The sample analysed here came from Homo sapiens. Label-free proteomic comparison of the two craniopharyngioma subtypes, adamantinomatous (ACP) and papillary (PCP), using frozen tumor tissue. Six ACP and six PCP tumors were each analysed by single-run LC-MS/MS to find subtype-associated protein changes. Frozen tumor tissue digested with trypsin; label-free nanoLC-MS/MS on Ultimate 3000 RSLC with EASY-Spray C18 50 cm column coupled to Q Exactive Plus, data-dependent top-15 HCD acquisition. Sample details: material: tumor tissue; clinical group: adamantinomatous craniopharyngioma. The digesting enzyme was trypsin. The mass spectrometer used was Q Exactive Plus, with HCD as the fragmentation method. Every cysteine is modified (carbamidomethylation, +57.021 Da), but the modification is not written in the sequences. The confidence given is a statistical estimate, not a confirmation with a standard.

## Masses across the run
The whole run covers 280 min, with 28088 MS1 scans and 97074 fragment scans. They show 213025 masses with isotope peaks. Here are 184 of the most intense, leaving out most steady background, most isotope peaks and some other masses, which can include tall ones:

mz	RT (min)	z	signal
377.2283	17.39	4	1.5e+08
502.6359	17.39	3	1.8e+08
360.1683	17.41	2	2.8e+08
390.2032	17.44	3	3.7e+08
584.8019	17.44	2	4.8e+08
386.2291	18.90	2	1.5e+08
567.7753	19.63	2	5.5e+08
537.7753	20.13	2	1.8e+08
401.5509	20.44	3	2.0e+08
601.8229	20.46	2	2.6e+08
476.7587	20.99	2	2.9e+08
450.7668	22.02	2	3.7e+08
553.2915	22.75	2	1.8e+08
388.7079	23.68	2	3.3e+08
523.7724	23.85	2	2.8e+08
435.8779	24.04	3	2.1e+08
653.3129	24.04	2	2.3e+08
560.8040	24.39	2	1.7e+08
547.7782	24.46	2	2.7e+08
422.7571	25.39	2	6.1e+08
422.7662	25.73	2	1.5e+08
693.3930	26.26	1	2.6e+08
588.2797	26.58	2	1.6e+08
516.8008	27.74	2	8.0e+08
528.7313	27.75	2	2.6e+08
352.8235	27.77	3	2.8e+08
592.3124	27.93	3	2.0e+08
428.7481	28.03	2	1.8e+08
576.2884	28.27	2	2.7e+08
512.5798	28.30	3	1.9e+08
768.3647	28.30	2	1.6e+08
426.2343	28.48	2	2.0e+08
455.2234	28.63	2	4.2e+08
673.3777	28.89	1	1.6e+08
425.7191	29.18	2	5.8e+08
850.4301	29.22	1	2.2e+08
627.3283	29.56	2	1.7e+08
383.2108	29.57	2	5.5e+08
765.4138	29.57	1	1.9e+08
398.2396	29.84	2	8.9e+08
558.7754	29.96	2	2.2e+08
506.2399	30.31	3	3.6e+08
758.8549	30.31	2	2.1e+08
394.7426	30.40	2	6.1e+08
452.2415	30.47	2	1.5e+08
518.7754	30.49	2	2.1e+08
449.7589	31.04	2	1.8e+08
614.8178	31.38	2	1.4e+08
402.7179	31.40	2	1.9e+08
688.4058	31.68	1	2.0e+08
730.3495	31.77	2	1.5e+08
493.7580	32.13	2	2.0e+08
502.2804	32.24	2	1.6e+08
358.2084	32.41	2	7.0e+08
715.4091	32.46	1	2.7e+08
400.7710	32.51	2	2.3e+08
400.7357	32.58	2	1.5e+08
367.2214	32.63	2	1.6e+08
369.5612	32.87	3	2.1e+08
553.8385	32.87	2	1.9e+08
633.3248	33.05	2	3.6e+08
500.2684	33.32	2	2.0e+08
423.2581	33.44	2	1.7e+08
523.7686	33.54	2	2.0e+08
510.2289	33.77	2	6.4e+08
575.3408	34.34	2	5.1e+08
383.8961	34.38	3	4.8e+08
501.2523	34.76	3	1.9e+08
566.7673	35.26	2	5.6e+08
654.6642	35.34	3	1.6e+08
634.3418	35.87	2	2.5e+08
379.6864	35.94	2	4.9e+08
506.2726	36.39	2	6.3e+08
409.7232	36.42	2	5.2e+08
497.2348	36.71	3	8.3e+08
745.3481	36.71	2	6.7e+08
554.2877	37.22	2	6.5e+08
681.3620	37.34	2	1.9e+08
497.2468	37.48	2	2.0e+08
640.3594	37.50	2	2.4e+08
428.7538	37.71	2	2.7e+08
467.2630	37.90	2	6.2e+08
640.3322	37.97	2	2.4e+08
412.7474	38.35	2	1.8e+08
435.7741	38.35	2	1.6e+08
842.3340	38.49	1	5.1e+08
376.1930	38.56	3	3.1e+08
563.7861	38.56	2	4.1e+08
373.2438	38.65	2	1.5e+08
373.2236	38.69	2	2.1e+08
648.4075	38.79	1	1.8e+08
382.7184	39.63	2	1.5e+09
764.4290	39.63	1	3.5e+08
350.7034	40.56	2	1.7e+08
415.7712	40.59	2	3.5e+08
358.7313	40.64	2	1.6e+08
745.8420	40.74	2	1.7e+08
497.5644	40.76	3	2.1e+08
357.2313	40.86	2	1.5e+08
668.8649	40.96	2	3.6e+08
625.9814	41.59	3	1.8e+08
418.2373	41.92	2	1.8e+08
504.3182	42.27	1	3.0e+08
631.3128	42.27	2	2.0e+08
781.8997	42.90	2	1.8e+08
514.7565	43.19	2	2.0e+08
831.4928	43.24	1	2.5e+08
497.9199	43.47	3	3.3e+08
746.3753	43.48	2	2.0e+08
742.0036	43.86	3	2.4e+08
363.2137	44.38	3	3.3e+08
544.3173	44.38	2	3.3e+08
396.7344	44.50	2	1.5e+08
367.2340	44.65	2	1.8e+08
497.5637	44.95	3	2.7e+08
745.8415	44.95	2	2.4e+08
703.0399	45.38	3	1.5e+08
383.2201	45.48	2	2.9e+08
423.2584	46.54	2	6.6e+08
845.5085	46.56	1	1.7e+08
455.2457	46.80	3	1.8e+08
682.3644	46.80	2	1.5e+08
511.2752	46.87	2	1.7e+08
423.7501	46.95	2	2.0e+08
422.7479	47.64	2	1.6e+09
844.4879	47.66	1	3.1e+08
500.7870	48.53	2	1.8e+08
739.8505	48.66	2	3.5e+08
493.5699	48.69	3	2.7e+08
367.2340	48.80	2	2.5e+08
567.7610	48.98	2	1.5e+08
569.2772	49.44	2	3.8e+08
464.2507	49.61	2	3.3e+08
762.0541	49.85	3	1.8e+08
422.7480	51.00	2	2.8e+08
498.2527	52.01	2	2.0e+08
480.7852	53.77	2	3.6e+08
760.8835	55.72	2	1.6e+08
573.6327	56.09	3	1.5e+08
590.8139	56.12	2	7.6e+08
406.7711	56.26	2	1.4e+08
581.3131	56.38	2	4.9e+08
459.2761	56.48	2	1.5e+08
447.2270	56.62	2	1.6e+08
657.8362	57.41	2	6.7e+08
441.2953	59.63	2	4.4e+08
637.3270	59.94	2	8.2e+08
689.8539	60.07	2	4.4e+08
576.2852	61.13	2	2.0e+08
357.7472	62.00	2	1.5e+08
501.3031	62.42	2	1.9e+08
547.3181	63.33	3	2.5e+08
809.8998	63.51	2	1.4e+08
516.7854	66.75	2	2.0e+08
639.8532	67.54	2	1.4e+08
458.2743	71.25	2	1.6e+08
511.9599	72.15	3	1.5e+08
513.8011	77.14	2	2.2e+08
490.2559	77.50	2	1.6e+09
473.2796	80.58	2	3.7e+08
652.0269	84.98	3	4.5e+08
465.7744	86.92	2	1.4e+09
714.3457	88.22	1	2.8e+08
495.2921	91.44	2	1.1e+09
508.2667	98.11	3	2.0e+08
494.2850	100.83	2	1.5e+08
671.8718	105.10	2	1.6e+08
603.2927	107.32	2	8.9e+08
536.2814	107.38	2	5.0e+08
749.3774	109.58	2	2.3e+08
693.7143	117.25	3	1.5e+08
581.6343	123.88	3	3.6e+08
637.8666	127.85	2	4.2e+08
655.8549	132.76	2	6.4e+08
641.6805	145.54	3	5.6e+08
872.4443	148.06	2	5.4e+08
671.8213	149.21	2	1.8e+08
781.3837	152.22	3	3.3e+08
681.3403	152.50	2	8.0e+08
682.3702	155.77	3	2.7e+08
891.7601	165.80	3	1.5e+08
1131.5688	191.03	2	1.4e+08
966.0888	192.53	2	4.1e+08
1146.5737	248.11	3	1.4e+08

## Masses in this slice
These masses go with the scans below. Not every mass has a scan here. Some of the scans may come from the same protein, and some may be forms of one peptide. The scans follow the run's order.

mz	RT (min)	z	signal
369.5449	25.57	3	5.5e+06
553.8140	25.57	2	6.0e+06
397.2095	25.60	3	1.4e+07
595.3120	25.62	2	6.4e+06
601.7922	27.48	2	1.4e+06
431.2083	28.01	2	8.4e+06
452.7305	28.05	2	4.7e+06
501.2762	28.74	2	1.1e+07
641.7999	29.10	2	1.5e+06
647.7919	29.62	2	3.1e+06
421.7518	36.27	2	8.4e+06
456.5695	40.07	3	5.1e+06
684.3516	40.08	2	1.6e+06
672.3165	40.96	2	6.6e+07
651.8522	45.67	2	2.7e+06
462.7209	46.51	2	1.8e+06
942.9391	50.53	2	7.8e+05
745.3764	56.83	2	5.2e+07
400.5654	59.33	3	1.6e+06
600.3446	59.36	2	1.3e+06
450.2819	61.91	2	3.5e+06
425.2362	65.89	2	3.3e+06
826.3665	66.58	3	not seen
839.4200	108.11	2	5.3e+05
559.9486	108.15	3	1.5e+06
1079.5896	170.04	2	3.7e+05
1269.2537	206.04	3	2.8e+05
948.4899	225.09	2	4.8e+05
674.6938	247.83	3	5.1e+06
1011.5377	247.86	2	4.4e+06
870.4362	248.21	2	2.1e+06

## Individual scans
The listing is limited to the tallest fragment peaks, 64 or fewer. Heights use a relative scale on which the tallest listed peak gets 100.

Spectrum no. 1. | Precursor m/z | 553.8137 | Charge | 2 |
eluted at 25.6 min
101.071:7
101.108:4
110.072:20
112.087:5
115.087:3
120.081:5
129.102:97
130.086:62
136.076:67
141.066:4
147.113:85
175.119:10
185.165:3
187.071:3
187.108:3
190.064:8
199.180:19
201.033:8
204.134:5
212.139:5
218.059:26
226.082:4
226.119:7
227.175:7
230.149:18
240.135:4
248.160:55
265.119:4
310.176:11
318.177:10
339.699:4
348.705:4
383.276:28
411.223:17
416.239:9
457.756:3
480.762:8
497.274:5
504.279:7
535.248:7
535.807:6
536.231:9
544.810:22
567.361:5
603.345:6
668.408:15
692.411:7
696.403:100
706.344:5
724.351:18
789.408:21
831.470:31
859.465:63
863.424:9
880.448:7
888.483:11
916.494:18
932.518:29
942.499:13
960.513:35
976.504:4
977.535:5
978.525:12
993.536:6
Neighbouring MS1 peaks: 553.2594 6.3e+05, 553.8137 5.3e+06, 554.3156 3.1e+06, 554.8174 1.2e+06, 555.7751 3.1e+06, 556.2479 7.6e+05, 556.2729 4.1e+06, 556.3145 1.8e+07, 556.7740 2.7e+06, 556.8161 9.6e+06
Best candidate: ILRPSEYTK
Estimated confidence: secure, 99%
Peak annotations:
imm. K	101.108
imm. R-NH3	112.087
y1-H2O	129.102
y1-NH3	130.086
imm. Y	136.076
y1	147.113
a2	199.180
b2	227.175
y2-H2O	230.149
y2	248.160
internal YT	265.119
b6-H2O 2+	339.699
b6 2+	348.705
b3	383.276
y3	411.223
b8 2+	480.762
y8 2+	497.274
precursor-H2O 2+	544.810
b5	567.361
a6	668.408
b6	696.403
y6-H2O	706.344
y6	724.351
a7	831.470
b7	859.465
y7-NH3	863.424
y7	880.448
a8	932.518
b8-H2O	942.499
b8	960.513
y8-NH3	976.504
y8	993.536

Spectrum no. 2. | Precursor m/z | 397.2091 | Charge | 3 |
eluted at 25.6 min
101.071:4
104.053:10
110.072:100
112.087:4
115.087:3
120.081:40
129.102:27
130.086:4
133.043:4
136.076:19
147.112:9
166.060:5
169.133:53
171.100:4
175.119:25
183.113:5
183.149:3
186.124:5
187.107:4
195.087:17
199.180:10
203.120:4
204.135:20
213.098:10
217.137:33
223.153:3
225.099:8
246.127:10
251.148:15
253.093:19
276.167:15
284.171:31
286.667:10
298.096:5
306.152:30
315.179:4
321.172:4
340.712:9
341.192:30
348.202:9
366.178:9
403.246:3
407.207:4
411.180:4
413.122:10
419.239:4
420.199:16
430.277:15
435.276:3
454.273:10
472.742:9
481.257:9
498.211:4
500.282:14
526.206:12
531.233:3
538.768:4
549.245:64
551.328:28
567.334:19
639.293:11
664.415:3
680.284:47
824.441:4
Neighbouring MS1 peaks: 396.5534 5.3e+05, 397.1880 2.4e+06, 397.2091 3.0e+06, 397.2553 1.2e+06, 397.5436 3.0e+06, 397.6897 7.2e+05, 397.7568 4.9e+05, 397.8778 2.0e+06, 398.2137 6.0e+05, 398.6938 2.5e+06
Best candidate: LDHCLPLHGK
Estimated confidence: secure, 99%
Peak annotations:
imm. H	110.072
y1-H2O	129.102
y1-NH3	130.086
imm. C(cam)	133.043
y1	147.112
y3 2+	171.100
y2-H2O	186.124
y2-NH3	187.107
y2	204.135
y5 2+	276.167
y8 3+	321.172
y3	341.192
internal PLH	348.202
b3	366.178
internal HCL	411.180
internal DHC	413.122
y4	454.273
y8-NH3 2+	472.742
y8 2+	481.257
a4	498.211
b4	526.206
y9 2+	538.768
y5	551.328
b5	639.293
y6	664.415
y7	824.441

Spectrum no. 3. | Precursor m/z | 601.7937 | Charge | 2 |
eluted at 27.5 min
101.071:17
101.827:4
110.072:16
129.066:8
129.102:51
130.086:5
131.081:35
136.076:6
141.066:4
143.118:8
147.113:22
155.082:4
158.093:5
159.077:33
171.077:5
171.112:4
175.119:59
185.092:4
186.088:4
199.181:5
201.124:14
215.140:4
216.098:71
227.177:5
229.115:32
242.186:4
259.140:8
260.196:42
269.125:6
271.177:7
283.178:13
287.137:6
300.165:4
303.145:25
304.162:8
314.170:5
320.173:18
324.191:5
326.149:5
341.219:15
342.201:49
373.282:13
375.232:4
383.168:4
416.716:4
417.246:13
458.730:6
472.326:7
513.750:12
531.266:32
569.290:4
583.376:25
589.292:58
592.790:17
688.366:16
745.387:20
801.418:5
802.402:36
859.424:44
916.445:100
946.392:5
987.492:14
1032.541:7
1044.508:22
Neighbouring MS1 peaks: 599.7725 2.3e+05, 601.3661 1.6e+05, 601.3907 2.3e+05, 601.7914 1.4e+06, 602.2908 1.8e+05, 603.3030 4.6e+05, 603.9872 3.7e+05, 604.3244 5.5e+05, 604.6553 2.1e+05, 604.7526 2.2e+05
Best candidate: SAGAGGGGVGDLER
Estimated confidence: secure, 99%
Peak annotations:
internal AG-CO	101.071
internal AG	129.066
a2	131.081
b2-H2O	141.066
y1-NH3	158.093
b2	159.077
y1	175.119
internal GAG	186.088
b3	216.098
a4	259.140
b4-H2O	269.125
b4	287.137
y2	304.162
b5-H2O	326.149
b6-H2O	383.168
y3	417.246
y10 2+	458.730
y12-H2O 2+	513.750
y5	589.292
precursor-H2O 2+	592.790
y6	688.366
y7	745.387
y8	802.402
y9	859.424
y10	916.445
y11	987.492
y12	1044.508

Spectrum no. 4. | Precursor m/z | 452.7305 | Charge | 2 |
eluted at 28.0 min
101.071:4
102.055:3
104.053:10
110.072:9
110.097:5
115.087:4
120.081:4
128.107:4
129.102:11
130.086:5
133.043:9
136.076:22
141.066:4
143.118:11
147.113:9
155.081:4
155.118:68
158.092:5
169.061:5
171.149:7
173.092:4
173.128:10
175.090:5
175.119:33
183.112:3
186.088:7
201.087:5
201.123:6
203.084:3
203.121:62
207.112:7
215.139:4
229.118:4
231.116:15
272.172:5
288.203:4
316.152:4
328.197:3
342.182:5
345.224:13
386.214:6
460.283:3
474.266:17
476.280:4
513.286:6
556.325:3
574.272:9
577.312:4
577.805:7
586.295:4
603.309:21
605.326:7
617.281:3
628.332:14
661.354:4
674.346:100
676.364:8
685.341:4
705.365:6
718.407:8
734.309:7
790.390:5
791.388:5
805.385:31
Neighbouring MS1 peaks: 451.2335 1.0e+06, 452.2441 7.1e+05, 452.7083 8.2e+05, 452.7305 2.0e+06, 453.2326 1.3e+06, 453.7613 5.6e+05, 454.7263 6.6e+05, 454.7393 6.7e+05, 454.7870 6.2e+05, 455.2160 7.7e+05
Best candidate: VMAEEGLR
Estimated confidence: secure, 99%
Peak annotations:
imm. E	102.055
imm. M	104.053
y1-NH3	158.092
internal AE-CO	173.092
internal MA-CO	175.090
y1	175.119
internal AE	201.087
internal MA	203.084
a2	203.121
b2	231.116
y2	288.203
y3-NH3	328.197
y3	345.224
y4	474.266
y5	603.309
y6	674.346
y7	805.385

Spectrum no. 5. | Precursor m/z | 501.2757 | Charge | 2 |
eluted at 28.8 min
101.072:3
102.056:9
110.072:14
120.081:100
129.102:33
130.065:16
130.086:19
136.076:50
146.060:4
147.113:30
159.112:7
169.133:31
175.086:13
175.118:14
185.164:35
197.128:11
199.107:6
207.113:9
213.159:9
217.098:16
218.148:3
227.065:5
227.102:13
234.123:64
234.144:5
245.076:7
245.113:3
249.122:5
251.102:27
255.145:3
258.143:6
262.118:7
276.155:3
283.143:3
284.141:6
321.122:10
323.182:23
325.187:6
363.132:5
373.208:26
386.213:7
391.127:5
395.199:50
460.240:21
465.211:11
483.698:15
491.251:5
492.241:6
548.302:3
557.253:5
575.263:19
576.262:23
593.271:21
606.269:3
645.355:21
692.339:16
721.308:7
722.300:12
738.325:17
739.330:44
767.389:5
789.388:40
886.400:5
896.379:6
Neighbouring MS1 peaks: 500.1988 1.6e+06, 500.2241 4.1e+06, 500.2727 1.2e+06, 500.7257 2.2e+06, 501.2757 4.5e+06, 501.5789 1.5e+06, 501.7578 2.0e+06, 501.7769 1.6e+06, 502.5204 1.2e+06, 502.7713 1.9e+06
Best candidate: VLPVQCTGK
Estimated confidence: secure, 99%
Peak annotations:
imm. Q	101.072
y1-H2O	129.102
y1-NH3	130.086
y1	147.113
a2	185.164
b2	213.159
internal PVQ	325.187
y7 2+	395.199
y4	465.211
y5-H2O	575.263
y5	593.271
y6	692.339
y7	789.388

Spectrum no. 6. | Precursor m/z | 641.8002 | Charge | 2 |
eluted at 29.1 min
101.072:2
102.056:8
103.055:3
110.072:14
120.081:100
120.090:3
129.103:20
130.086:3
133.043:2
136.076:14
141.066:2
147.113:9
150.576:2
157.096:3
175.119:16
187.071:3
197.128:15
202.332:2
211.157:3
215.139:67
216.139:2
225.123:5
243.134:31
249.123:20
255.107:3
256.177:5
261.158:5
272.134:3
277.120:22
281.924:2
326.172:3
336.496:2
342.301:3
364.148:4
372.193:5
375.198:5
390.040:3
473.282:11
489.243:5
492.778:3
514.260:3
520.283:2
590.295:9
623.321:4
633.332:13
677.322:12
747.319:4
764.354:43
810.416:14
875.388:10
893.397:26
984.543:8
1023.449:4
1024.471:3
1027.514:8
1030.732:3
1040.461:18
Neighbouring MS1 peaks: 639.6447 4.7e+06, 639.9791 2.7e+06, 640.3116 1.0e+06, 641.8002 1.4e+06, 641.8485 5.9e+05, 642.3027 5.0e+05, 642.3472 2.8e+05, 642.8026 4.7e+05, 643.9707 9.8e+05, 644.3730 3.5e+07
Best candidate: ELFESSTNNNK
Estimated confidence: secure, 99%
Peak annotations:
a1	102.056
imm. F	120.081
y1-H2O	129.103
y1-NH3	130.086
y1	147.113
a2	215.139
b2-H2O	225.123
b2	243.134
internal FE-CO	249.123
y2	261.158
internal FE	277.120
internal FES	364.148
b3-H2O	372.193
y3	375.198
y4	489.243
y5	590.295
y6	677.322
y7-NH3	747.319
y7	764.354
y8-H2O	875.388
y8	893.397
y9-NH3	1023.449
y9	1040.461

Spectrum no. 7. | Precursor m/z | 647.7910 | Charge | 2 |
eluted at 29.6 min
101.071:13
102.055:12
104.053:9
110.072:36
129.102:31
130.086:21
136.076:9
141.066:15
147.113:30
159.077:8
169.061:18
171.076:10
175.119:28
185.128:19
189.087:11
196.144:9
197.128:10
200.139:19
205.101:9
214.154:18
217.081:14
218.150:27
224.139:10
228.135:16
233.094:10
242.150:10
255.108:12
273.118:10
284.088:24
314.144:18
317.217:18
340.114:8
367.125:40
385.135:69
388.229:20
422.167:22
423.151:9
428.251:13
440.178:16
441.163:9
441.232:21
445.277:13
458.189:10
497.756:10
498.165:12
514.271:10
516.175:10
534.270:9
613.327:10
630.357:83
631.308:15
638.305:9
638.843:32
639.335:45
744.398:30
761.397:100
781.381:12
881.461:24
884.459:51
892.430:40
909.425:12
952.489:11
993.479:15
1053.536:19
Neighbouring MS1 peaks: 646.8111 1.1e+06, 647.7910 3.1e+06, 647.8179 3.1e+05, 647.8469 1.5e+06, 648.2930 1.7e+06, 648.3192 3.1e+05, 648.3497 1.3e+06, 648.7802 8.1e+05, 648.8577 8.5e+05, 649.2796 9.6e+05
Best candidate: EGDTMMGQQVAK
Estimated confidence: secure, 99%
Peak annotations:
imm. Q	101.071
a1	102.055
imm. M	104.053
y1-H2O	129.102
y1-NH3	130.086
y1	147.113
a2	159.077
b2-H2O	169.061
y2-H2O	200.139
y2	218.150
b3-H2O	284.088
internal GQQ	314.144
y3	317.217
b4-H2O	385.135
y4-NH3	428.251
y4	445.277
b5-H2O	516.175
y6-NH3	613.327
y6	630.357
y7	761.397
y8	892.430
y9	993.479

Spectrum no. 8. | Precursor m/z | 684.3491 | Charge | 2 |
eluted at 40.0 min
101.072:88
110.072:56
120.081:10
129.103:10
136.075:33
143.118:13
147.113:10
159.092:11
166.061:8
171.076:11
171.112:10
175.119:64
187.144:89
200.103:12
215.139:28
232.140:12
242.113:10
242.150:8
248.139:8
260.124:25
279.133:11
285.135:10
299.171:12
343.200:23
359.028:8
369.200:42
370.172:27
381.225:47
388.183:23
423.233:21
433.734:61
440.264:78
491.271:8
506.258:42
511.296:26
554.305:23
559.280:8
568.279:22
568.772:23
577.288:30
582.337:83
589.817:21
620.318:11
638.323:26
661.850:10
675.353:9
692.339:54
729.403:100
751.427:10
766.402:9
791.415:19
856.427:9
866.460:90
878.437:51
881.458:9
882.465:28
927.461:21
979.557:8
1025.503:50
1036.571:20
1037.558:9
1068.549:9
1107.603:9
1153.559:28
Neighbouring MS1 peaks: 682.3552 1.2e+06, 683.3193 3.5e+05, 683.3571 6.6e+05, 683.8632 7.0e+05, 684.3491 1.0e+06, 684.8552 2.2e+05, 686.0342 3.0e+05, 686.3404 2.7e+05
Best candidate: TLQFSVWHHGR
Estimated confidence: secure, 99%
Peak annotations:
imm. Q	101.072
imm. H	110.072
imm. F	120.081
imm. W	159.092
y1	175.119
a2	187.144
b2	215.139
y2	232.140
b3	343.200
y3	369.200
y4	506.258
b5-H2O	559.280
y9-H2O 2+	568.279
y9-NH3 2+	568.772
b5	577.288
precursor-H2O 2+	675.353
y5	692.339
y6	791.415
y7	878.437
y8	1025.503
y9	1153.559

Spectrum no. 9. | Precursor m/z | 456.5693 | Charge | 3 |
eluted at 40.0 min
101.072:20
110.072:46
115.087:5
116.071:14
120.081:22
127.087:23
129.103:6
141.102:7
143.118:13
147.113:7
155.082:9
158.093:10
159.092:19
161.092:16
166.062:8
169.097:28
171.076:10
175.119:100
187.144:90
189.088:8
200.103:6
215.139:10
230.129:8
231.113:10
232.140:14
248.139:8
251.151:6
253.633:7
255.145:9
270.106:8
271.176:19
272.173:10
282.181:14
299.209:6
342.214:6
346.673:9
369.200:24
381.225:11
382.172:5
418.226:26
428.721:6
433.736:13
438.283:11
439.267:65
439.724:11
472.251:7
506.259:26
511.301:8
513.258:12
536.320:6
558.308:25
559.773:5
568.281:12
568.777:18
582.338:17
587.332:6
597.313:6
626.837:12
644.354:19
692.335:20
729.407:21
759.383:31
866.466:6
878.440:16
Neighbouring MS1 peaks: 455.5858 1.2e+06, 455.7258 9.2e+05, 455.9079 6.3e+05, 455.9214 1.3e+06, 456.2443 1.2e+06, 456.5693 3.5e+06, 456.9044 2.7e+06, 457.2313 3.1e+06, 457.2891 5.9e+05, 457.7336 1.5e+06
The same neutral mass as scan 8, at another charge and at about the same time. Shared peaks include that scan's b2, y1, y2, y3, y4, y5 and y7.
Best candidate: TLQFSVWHHGR
Estimated confidence: secure, 99%
Peak annotations:
imm. Q	101.072
imm. H	110.072
imm. F	120.081
y1-NH3	158.093
imm. W	159.092
y1	175.119
a2	187.144
b2	215.139
y2	232.140
y4 2+	253.633
y5 2+	346.673
y3	369.200
y7 2+	439.724
b4-H2O	472.251
y4	506.259
y8 2+	513.258
y9-H2O 2+	568.281
y5	692.335
y7	878.440

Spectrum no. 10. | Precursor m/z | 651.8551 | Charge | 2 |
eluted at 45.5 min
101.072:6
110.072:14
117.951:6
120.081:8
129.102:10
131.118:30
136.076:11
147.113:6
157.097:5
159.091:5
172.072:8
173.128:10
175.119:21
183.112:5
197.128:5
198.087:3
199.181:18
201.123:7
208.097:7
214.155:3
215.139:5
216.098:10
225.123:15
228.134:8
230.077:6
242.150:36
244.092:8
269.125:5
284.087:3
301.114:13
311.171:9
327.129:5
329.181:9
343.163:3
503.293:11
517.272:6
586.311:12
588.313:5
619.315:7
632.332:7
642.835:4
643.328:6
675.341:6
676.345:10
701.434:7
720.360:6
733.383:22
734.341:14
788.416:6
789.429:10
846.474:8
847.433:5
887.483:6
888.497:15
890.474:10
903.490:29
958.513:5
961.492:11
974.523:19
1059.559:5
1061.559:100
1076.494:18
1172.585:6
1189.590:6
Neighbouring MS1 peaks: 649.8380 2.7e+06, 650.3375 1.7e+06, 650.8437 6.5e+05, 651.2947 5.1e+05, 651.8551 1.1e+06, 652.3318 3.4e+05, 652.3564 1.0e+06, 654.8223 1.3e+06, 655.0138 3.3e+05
Best candidate: IQSAGLTETLNR
Estimated confidence: secure, 99%
Peak annotations:
imm. Q	101.072
y1	175.119
internal LT-H2O	197.128
internal QS-H2O	198.087
a2	214.155
internal LT	215.139
internal QS	216.098
b2-NH3	225.123
internal LN	228.134
b2	242.150
b3-H2O	311.171
b3	329.181
y4	503.293
y11-H2O 2+	586.311
y5	632.332
y6	733.383
y7	846.474
y8	903.490
y9	974.523
y10	1061.559
y11-NH3	1172.585

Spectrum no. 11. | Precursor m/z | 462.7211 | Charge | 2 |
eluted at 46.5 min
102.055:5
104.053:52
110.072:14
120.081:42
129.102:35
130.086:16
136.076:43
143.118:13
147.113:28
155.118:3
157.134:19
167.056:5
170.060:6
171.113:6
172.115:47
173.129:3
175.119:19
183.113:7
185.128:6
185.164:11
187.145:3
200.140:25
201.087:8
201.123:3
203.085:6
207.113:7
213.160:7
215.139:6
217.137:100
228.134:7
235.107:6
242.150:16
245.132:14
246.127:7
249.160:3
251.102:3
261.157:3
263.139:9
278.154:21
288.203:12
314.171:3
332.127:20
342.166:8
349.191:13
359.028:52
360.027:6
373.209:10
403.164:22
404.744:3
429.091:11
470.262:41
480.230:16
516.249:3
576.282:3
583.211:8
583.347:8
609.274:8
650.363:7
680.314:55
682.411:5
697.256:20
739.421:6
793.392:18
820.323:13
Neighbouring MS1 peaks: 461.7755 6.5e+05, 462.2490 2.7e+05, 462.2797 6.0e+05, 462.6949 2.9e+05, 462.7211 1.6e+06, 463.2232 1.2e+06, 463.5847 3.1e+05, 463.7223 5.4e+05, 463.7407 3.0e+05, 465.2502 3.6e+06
Best candidate: MLAEMAMK
Estimated confidence: secure, 99%
Peak annotations:
imm. E	102.055
imm. M	104.053
y1-H2O	129.102
y1-NH3	130.086
y1	147.113
a2	217.137
b2	245.132
y2	278.154
internal LAE	314.171
internal AEM	332.127
y3	349.191
internal AEMA	403.164
y4	480.230
y5	609.274
y6	680.314
y7	793.392

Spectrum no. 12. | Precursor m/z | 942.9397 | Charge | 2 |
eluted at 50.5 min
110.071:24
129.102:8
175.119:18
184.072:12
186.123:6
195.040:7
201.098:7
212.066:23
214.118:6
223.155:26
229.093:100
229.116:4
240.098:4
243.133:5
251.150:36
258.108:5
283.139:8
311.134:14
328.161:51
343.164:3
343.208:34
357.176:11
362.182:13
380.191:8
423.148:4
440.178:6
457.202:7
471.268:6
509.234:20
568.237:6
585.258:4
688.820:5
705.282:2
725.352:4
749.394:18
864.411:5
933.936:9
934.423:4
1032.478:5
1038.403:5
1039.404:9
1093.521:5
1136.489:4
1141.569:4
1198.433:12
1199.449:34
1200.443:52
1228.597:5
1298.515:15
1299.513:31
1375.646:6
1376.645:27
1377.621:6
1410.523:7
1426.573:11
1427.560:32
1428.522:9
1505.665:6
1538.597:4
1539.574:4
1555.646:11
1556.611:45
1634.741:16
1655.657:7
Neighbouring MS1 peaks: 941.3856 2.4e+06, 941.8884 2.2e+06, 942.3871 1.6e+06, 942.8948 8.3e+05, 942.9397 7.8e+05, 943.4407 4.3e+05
Best candidate: HLELAGENPSSDINCTK
Estimated confidence: uncertain, 60%
Peak annotations:
imm. H	110.071
y1-H2O	129.102
a2	223.155
b2	251.150
b3-H2O	362.182
b3	380.191
b8	864.411
precursor-H2O 2+	933.936
precursor-NH3 2+	934.423
y14	1505.665
y15	1634.741

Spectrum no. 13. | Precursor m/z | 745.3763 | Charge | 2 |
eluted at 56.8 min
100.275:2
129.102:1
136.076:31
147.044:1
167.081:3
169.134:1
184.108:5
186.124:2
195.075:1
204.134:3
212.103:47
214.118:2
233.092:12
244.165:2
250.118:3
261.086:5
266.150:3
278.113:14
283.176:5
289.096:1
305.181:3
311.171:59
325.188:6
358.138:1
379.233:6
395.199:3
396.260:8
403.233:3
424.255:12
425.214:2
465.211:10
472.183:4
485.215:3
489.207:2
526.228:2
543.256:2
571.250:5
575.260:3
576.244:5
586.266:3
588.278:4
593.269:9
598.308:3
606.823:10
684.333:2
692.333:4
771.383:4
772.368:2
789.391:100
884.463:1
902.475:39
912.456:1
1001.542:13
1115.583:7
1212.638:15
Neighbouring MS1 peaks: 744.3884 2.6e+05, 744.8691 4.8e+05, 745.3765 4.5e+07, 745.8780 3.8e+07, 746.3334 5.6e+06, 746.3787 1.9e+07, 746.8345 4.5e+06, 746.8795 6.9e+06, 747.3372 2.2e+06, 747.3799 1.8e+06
Relative to scan 5, this peptide measures about 488.20 Da heavier. The peaks in common include that scan's y4, y5, y6, y7 and y7 2+.
Best candidate: YNPNVLPVQCTGK
Estimated confidence: secure, 99%
Peak annotations:
y1-H2O	129.102
imm. Y	136.076
internal NP-CO	184.108
y2-H2O	186.124
y2	204.134
internal NP	212.103
internal NV	214.118
a2	250.118
b2-NH3	261.086
b2	278.113
internal QC	289.096
y3	305.181
internal PNV	311.171
internal PVQ	325.188
b3-NH3	358.138
y7 2+	395.199
internal PNVL	424.255
internal NPNV	425.214
y4	465.211
b4-NH3	472.183
internal PVQC	485.215
b4	489.207
b5-NH3	571.250
y5-H2O	575.260
y5-NH3	576.244
internal PVQCT	586.266
b5	588.278
y5	593.269
y11-NH3 2+	598.308
y11 2+	606.823
b6-NH3	684.333
y6	692.333
y7-H2O	771.383
y7-NH3	772.368
y7	789.391
y8-H2O	884.463
y8	902.475
y9	1001.542
y10	1115.583
y11	1212.638

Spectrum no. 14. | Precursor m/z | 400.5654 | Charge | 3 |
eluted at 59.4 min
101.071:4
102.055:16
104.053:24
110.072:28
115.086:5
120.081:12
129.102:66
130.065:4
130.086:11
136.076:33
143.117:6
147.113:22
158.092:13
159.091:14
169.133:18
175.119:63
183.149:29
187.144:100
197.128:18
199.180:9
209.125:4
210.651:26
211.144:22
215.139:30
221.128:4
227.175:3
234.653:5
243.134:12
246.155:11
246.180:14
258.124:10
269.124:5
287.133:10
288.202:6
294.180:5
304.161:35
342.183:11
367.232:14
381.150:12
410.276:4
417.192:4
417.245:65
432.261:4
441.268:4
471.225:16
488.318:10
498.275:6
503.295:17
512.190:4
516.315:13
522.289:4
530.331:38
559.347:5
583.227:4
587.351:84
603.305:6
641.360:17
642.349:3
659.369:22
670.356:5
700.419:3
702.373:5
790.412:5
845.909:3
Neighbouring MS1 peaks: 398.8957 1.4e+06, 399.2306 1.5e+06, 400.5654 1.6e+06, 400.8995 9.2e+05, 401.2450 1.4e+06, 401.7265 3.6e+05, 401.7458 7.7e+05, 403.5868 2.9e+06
Best candidate: AKPLMELIER
Estimated confidence: secure, 99%
Peak annotations:
imm. E	102.055
imm. M	104.053
y1-NH3	158.092
y1	175.119
b4-NH3 2+	197.128
y3 2+	209.125
y2-NH3	287.133
y2	304.161
internal PLM	342.183
b4	410.276
y3	417.245
internal PLME	471.225
y4	530.331
y5-H2O	641.360
y5-NH3	642.349
y5	659.369
b6	670.356
y6	790.412

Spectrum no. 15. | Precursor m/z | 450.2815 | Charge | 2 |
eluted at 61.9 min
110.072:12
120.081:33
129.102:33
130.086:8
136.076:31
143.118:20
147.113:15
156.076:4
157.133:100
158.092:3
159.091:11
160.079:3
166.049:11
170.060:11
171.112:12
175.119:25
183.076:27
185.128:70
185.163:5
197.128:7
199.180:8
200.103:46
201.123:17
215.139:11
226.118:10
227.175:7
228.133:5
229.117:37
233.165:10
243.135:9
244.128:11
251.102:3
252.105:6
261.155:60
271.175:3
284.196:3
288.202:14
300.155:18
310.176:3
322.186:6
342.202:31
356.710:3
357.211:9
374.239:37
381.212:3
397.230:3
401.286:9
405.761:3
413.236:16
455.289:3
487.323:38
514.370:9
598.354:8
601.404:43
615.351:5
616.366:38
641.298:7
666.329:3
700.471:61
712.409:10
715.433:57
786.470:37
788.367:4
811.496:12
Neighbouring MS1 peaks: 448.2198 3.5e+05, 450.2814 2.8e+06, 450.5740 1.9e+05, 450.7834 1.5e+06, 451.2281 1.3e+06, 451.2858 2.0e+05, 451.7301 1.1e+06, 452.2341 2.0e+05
Best candidate: LAVEILNK
Estimated confidence: secure, 99%
Peak annotations:
y1-H2O	129.102
y1-NH3	130.086
internal AV-CO	143.118
y1	147.113
a2	157.133
internal AV	171.112
b2	185.128
internal IL-CO	199.180
internal VE-CO	201.123
internal EI-CO	215.139
internal IL	227.175
internal LN	228.133
internal VE	229.117
internal EI	243.135
y2-NH3	244.128
y2	261.155
b3	284.196
internal AVE	300.155
internal VEI	342.202
y3-NH3	357.211
y3	374.239
b4	413.236
internal VEIL	455.289
y4	487.323
y5-H2O	598.354
y5	616.366
y6	715.433
y7	786.470

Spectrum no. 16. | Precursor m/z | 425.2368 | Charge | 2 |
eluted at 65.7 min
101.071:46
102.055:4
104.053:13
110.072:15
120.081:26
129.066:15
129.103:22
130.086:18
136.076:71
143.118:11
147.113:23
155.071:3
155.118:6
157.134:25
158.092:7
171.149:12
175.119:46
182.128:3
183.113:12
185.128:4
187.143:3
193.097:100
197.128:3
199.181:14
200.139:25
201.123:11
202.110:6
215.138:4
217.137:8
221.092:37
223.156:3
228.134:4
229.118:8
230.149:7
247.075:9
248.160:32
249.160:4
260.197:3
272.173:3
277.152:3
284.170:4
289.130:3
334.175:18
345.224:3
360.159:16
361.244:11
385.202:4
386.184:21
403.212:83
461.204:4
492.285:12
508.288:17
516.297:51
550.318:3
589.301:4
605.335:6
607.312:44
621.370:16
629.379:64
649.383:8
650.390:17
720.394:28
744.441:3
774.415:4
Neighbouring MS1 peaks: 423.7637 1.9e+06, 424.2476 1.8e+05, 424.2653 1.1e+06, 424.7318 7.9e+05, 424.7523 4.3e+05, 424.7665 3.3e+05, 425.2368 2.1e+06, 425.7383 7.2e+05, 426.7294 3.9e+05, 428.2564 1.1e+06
Best candidate: GYLLPMR
Estimated confidence: probable, 90%
Peak annotations:
imm. M	104.053
imm. Y	136.076
y1-NH3	158.092
y1	175.119
a2	193.097
b2	221.092
internal YL-CO	249.160
internal YL	277.152
y2-NH3	289.130
b3	334.175
y3-H2O	385.202
y3-NH3	386.184
y3	403.212
y4	516.297
y5	629.379

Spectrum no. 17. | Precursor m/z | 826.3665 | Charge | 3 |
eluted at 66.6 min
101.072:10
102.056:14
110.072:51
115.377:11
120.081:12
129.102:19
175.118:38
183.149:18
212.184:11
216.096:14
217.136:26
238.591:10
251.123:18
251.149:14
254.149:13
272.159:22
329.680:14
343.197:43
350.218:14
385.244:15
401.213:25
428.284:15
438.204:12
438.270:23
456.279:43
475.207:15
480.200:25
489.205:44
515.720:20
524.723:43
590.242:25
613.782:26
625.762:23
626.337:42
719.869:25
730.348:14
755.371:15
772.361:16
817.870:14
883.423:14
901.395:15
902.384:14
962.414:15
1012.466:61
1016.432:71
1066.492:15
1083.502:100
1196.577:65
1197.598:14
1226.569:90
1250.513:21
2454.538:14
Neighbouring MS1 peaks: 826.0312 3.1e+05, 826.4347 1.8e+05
Best candidate: ESQEHQTHAMAPIDEAFESYR via the M+1 peak
Estimated confidence: probable, 90%
Peak annotations:
imm. Q	101.072
a1	102.056
imm. H	110.072
imm. F	120.081
y1	175.118
internal SQ	216.096
b8-H2O 2+	480.200
b8 2+	489.205
b9-H2O 2+	515.720
b9 2+	524.723
b10 2+	590.242
y10 2+	613.782
b11 2+	625.762
y6	772.361
y7	901.395
y8	1016.432
y18 2+	1066.492
y10	1226.569
b11	1250.513

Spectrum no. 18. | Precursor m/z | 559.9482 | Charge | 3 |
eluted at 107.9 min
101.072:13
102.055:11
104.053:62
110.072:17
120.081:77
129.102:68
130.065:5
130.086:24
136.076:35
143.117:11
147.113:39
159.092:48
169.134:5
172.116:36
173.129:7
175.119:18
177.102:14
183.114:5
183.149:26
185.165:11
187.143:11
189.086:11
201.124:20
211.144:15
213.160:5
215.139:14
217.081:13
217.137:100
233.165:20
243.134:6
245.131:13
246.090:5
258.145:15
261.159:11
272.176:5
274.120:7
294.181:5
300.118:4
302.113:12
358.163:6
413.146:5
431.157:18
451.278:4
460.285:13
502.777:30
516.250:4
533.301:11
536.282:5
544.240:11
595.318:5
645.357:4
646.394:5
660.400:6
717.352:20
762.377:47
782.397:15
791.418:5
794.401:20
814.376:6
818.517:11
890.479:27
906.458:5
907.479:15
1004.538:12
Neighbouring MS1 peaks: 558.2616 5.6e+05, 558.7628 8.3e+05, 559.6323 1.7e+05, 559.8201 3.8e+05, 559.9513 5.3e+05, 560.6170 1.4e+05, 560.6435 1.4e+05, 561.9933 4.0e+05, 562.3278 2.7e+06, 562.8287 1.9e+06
Best candidate: MLEDWIKPENFQK
Estimated confidence: secure, 99%
Peak annotations:
imm. Q	101.072
imm. E	102.055
imm. M	104.053
imm. F	120.081
y1-H2O	129.102
y1-NH3	130.086
y1	147.113
imm. W	159.092
internal LE-CO	215.139
a2	217.137
internal LE	243.134
b2	245.131
y2-NH3	258.145
internal DW-CO	274.120
internal DW	302.113
internal LED	358.163
internal EDW-H2O	413.146
internal EDW	431.157
y4	536.282
internal LEDW	544.240
y9 2+	595.318
y11 2+	717.352
y6	762.377
y7	890.479

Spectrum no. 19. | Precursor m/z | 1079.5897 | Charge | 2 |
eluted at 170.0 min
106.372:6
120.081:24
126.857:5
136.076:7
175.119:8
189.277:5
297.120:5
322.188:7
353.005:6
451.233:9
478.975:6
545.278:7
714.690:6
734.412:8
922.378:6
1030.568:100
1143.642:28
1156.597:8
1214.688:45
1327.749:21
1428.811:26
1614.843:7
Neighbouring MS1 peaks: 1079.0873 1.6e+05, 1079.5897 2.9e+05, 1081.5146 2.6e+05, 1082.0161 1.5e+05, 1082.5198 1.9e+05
Best candidate: LAAGHELQPLAIVDQRPSSR
Estimated confidence: uncertain, 60%
Peak annotations:
y1	175.119
b10	1030.568
b12	1214.688
b14	1428.811

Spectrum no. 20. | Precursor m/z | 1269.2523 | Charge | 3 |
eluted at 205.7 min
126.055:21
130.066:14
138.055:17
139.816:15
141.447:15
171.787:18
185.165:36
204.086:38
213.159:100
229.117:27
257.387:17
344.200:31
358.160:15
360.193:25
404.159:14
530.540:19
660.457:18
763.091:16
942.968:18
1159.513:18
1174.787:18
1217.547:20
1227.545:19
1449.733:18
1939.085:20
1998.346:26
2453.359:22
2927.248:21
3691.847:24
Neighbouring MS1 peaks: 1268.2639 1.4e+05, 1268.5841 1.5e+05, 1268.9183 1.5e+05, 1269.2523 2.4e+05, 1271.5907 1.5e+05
Best candidate: VEEVEDVSPGPWGLVKEEEGYGESDVTFSVN(deam)QHR via the M+1 peak
Estimated confidence: uncertain, 40%
Runners-up: VEEVEDVSPGPWGLVKEEEGYGESDVTFSVNQ(deam)HR via the M+1 peak - outside chance, 10%; VEEVEDVSPGPWGLVKEEEGYGESDVTFSVNQHR via the M+2 peak - outside chance, 10%
Deamidation and a 13C precursor both add about 1 Da.
Peak annotations under the best match:
b2	229.117
b3	358.160

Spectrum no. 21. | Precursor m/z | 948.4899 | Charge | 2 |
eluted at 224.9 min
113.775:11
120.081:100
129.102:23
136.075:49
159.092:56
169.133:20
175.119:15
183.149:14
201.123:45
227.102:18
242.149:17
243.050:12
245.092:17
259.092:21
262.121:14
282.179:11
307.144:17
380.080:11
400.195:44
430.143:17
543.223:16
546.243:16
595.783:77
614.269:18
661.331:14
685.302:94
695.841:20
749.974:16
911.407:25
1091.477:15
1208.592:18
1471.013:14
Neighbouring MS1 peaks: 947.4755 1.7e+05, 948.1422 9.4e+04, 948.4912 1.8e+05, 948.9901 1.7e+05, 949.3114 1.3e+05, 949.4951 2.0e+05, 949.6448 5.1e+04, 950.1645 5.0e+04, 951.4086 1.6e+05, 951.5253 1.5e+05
Best candidate: RGADPGMPEPTVLSLLWG
Estimated confidence: probable, 90%
Peak annotations:
imm. W	159.092
internal TV	201.123
internal PE	227.102
y2	262.121
b4	400.195
b11-H2O 2+	546.243
b12-H2O 2+	595.783
b13 2+	661.331
b7	685.302
b14-H2O 2+	695.841
b9	911.407
b11-H2O	1091.477
b12	1208.592

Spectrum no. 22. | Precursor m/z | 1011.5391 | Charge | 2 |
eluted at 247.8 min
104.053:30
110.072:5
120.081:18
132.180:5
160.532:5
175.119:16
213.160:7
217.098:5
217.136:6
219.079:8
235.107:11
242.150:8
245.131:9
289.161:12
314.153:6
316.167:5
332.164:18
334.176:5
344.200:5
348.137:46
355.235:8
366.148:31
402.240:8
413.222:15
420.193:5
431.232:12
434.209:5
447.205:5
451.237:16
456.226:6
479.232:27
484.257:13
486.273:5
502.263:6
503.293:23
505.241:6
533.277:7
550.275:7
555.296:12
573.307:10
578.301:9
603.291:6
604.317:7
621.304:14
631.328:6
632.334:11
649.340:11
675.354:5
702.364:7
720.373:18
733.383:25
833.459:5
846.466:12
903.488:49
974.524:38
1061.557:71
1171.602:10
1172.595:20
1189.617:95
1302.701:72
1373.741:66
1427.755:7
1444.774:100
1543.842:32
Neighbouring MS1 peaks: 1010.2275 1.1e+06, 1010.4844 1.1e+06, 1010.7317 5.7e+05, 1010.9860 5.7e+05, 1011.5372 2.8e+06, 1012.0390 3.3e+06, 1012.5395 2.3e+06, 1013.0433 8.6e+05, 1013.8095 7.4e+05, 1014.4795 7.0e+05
Against scan 10, this peptide measures about 719.37 Da heavier. Recurring here: that scan's y1, y4, y5, y6, y7, y8, y9 and y10.
Best candidate: FSMLVAAIQSAGLTETLNR
Estimated confidence: secure, 99%
Peak annotations:
imm. M	104.053
imm. F	120.081
y1	175.119
internal LV	213.160
b2-H2O	217.098
internal ML-CO	217.136
internal SM	219.079
b2	235.107
internal IQ	242.150
internal ML	245.131
y2	289.161
internal SML-H2O	314.153
internal SML	332.164
internal MLV	344.200
b3-H2O	348.137
internal LVAA	355.235
b3	366.148
internal SMLV	431.232
a4	451.237
b4	479.232
y4	503.293
b5	578.301
b6-H2O	631.328
y5	632.334
b6	649.340
b7-H2O	702.364
b7	720.373
y6	733.383
b8	833.459
y7	846.466
y8	903.488
y9	974.524
y10	1061.557
y11-H2O	1171.602
y11-NH3	1172.595
y11	1189.617
y12	1302.701
y13	1373.741
y14-NH3	1427.755
y14	1444.774
y15	1543.842

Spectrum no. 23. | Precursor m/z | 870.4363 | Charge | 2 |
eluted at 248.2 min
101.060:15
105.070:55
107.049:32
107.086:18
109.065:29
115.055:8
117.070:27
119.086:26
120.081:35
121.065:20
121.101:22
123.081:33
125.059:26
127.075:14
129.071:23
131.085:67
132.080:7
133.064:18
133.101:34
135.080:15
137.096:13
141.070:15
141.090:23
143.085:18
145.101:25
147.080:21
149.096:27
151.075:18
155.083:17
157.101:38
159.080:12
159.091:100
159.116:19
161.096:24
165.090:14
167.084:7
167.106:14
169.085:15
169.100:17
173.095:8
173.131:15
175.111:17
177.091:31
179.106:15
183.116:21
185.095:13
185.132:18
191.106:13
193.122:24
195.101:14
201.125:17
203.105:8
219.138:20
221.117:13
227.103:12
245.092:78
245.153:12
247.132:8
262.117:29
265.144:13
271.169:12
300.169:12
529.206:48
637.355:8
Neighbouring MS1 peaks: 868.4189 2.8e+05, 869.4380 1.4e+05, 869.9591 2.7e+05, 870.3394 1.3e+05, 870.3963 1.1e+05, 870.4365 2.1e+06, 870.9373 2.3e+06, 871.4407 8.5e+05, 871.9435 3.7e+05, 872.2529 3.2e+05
Best candidate: GADPGMPEPTVLSLLWG
Estimated confidence: uncertain, 60%
Peak annotations:
imm. W	159.091
y2	262.117
b6	529.206

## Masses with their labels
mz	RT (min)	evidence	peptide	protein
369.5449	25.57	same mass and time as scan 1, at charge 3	ILRPSEYTK	SYTL4
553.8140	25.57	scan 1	ILRPSEYTK	SYTL4
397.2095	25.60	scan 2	LDHCLPLHGK	SYTL4
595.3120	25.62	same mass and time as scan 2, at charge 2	LDHCLPLHGK	SYTL4
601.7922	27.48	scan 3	SAGAGGGGVGDLER	SLC2A13
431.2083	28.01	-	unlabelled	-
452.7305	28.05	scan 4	VMAEEGLR	ABHD16A
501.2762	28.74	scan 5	VLPVQCTGK	ATP1B1
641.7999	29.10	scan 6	ELFESSTNNNK	MYO6
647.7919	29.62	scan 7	EGDTMMGQQVAK	PTGR1
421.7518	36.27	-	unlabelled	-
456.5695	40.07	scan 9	TLQFSVWHHGR	SYTL4
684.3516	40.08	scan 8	TLQFSVWHHGR	SYTL4
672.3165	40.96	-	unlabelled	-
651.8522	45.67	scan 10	IQSAGLTETLNR	TGFBI
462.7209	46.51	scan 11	MLAEMAMK	ACADM
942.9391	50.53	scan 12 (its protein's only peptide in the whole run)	HLELAGENPSSDINCTK (uncertain)	GCNT1, if the peptide is right (rests on one peptide)
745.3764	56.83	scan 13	YNPNVLPVQCTGK	ATP1B1
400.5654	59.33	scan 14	AKPLMELIER	ECE1
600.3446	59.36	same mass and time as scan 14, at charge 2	AKPLMELIER	ECE1
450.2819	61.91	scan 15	LAVEILNK	EIF2AK2
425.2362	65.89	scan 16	GYLLPMR	SYTL4
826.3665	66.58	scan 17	ESQEHQTHAMAPIDEAFESYR via the M+1 peak	TRIM4
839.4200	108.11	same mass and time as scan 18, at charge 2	MLEDWIKPENFQK	ENPEP
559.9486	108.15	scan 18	MLEDWIKPENFQK	ENPEP
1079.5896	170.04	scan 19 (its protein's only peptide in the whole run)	LAAGHELQPLAIVDQRPSSR (uncertain)	GJA1, if the peptide is right (rests on one peptide)
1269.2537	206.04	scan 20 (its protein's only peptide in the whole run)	VEEVEDVSPGPWGLVKEEEGYGESDVTFSVN(deam)QHR via the M+1 peak (only a guess)	SYNM, if the peptide is right (rests on one peptide)
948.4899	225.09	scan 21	RGADPGMPEPTVLSLLWG	TOMM7
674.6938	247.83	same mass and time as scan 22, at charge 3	FSMLVAAIQSAGLTETLNR	TGFBI
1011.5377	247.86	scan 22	FSMLVAAIQSAGLTETLNR	TGFBI
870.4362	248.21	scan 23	GADPGMPEPTVLSLLWG (uncertain)	TOMM7, if the peptide is right

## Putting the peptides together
- Scans 1, 2, 8, 9 and 16: 4 peptides of Synaptotagmin-like protein 4 (SYTL4, Q96C24). These scans cover residues 265-273, 441-451, 474-483 and 553-559 of its 671 residues.
- Scans 5 and 13: 2 peptides of Sodium/potassium-transporting ATPase subunit beta-1 (ATP1B1, P05026). These scans cover residues 204-216 of its 303 residues.
- Scans 10 and 22: 2 peptides of Transforming growth factor-beta-induced protein ig-h3 (TGFBI, Q15582). These scans cover residues 515-533 of its 683 residues.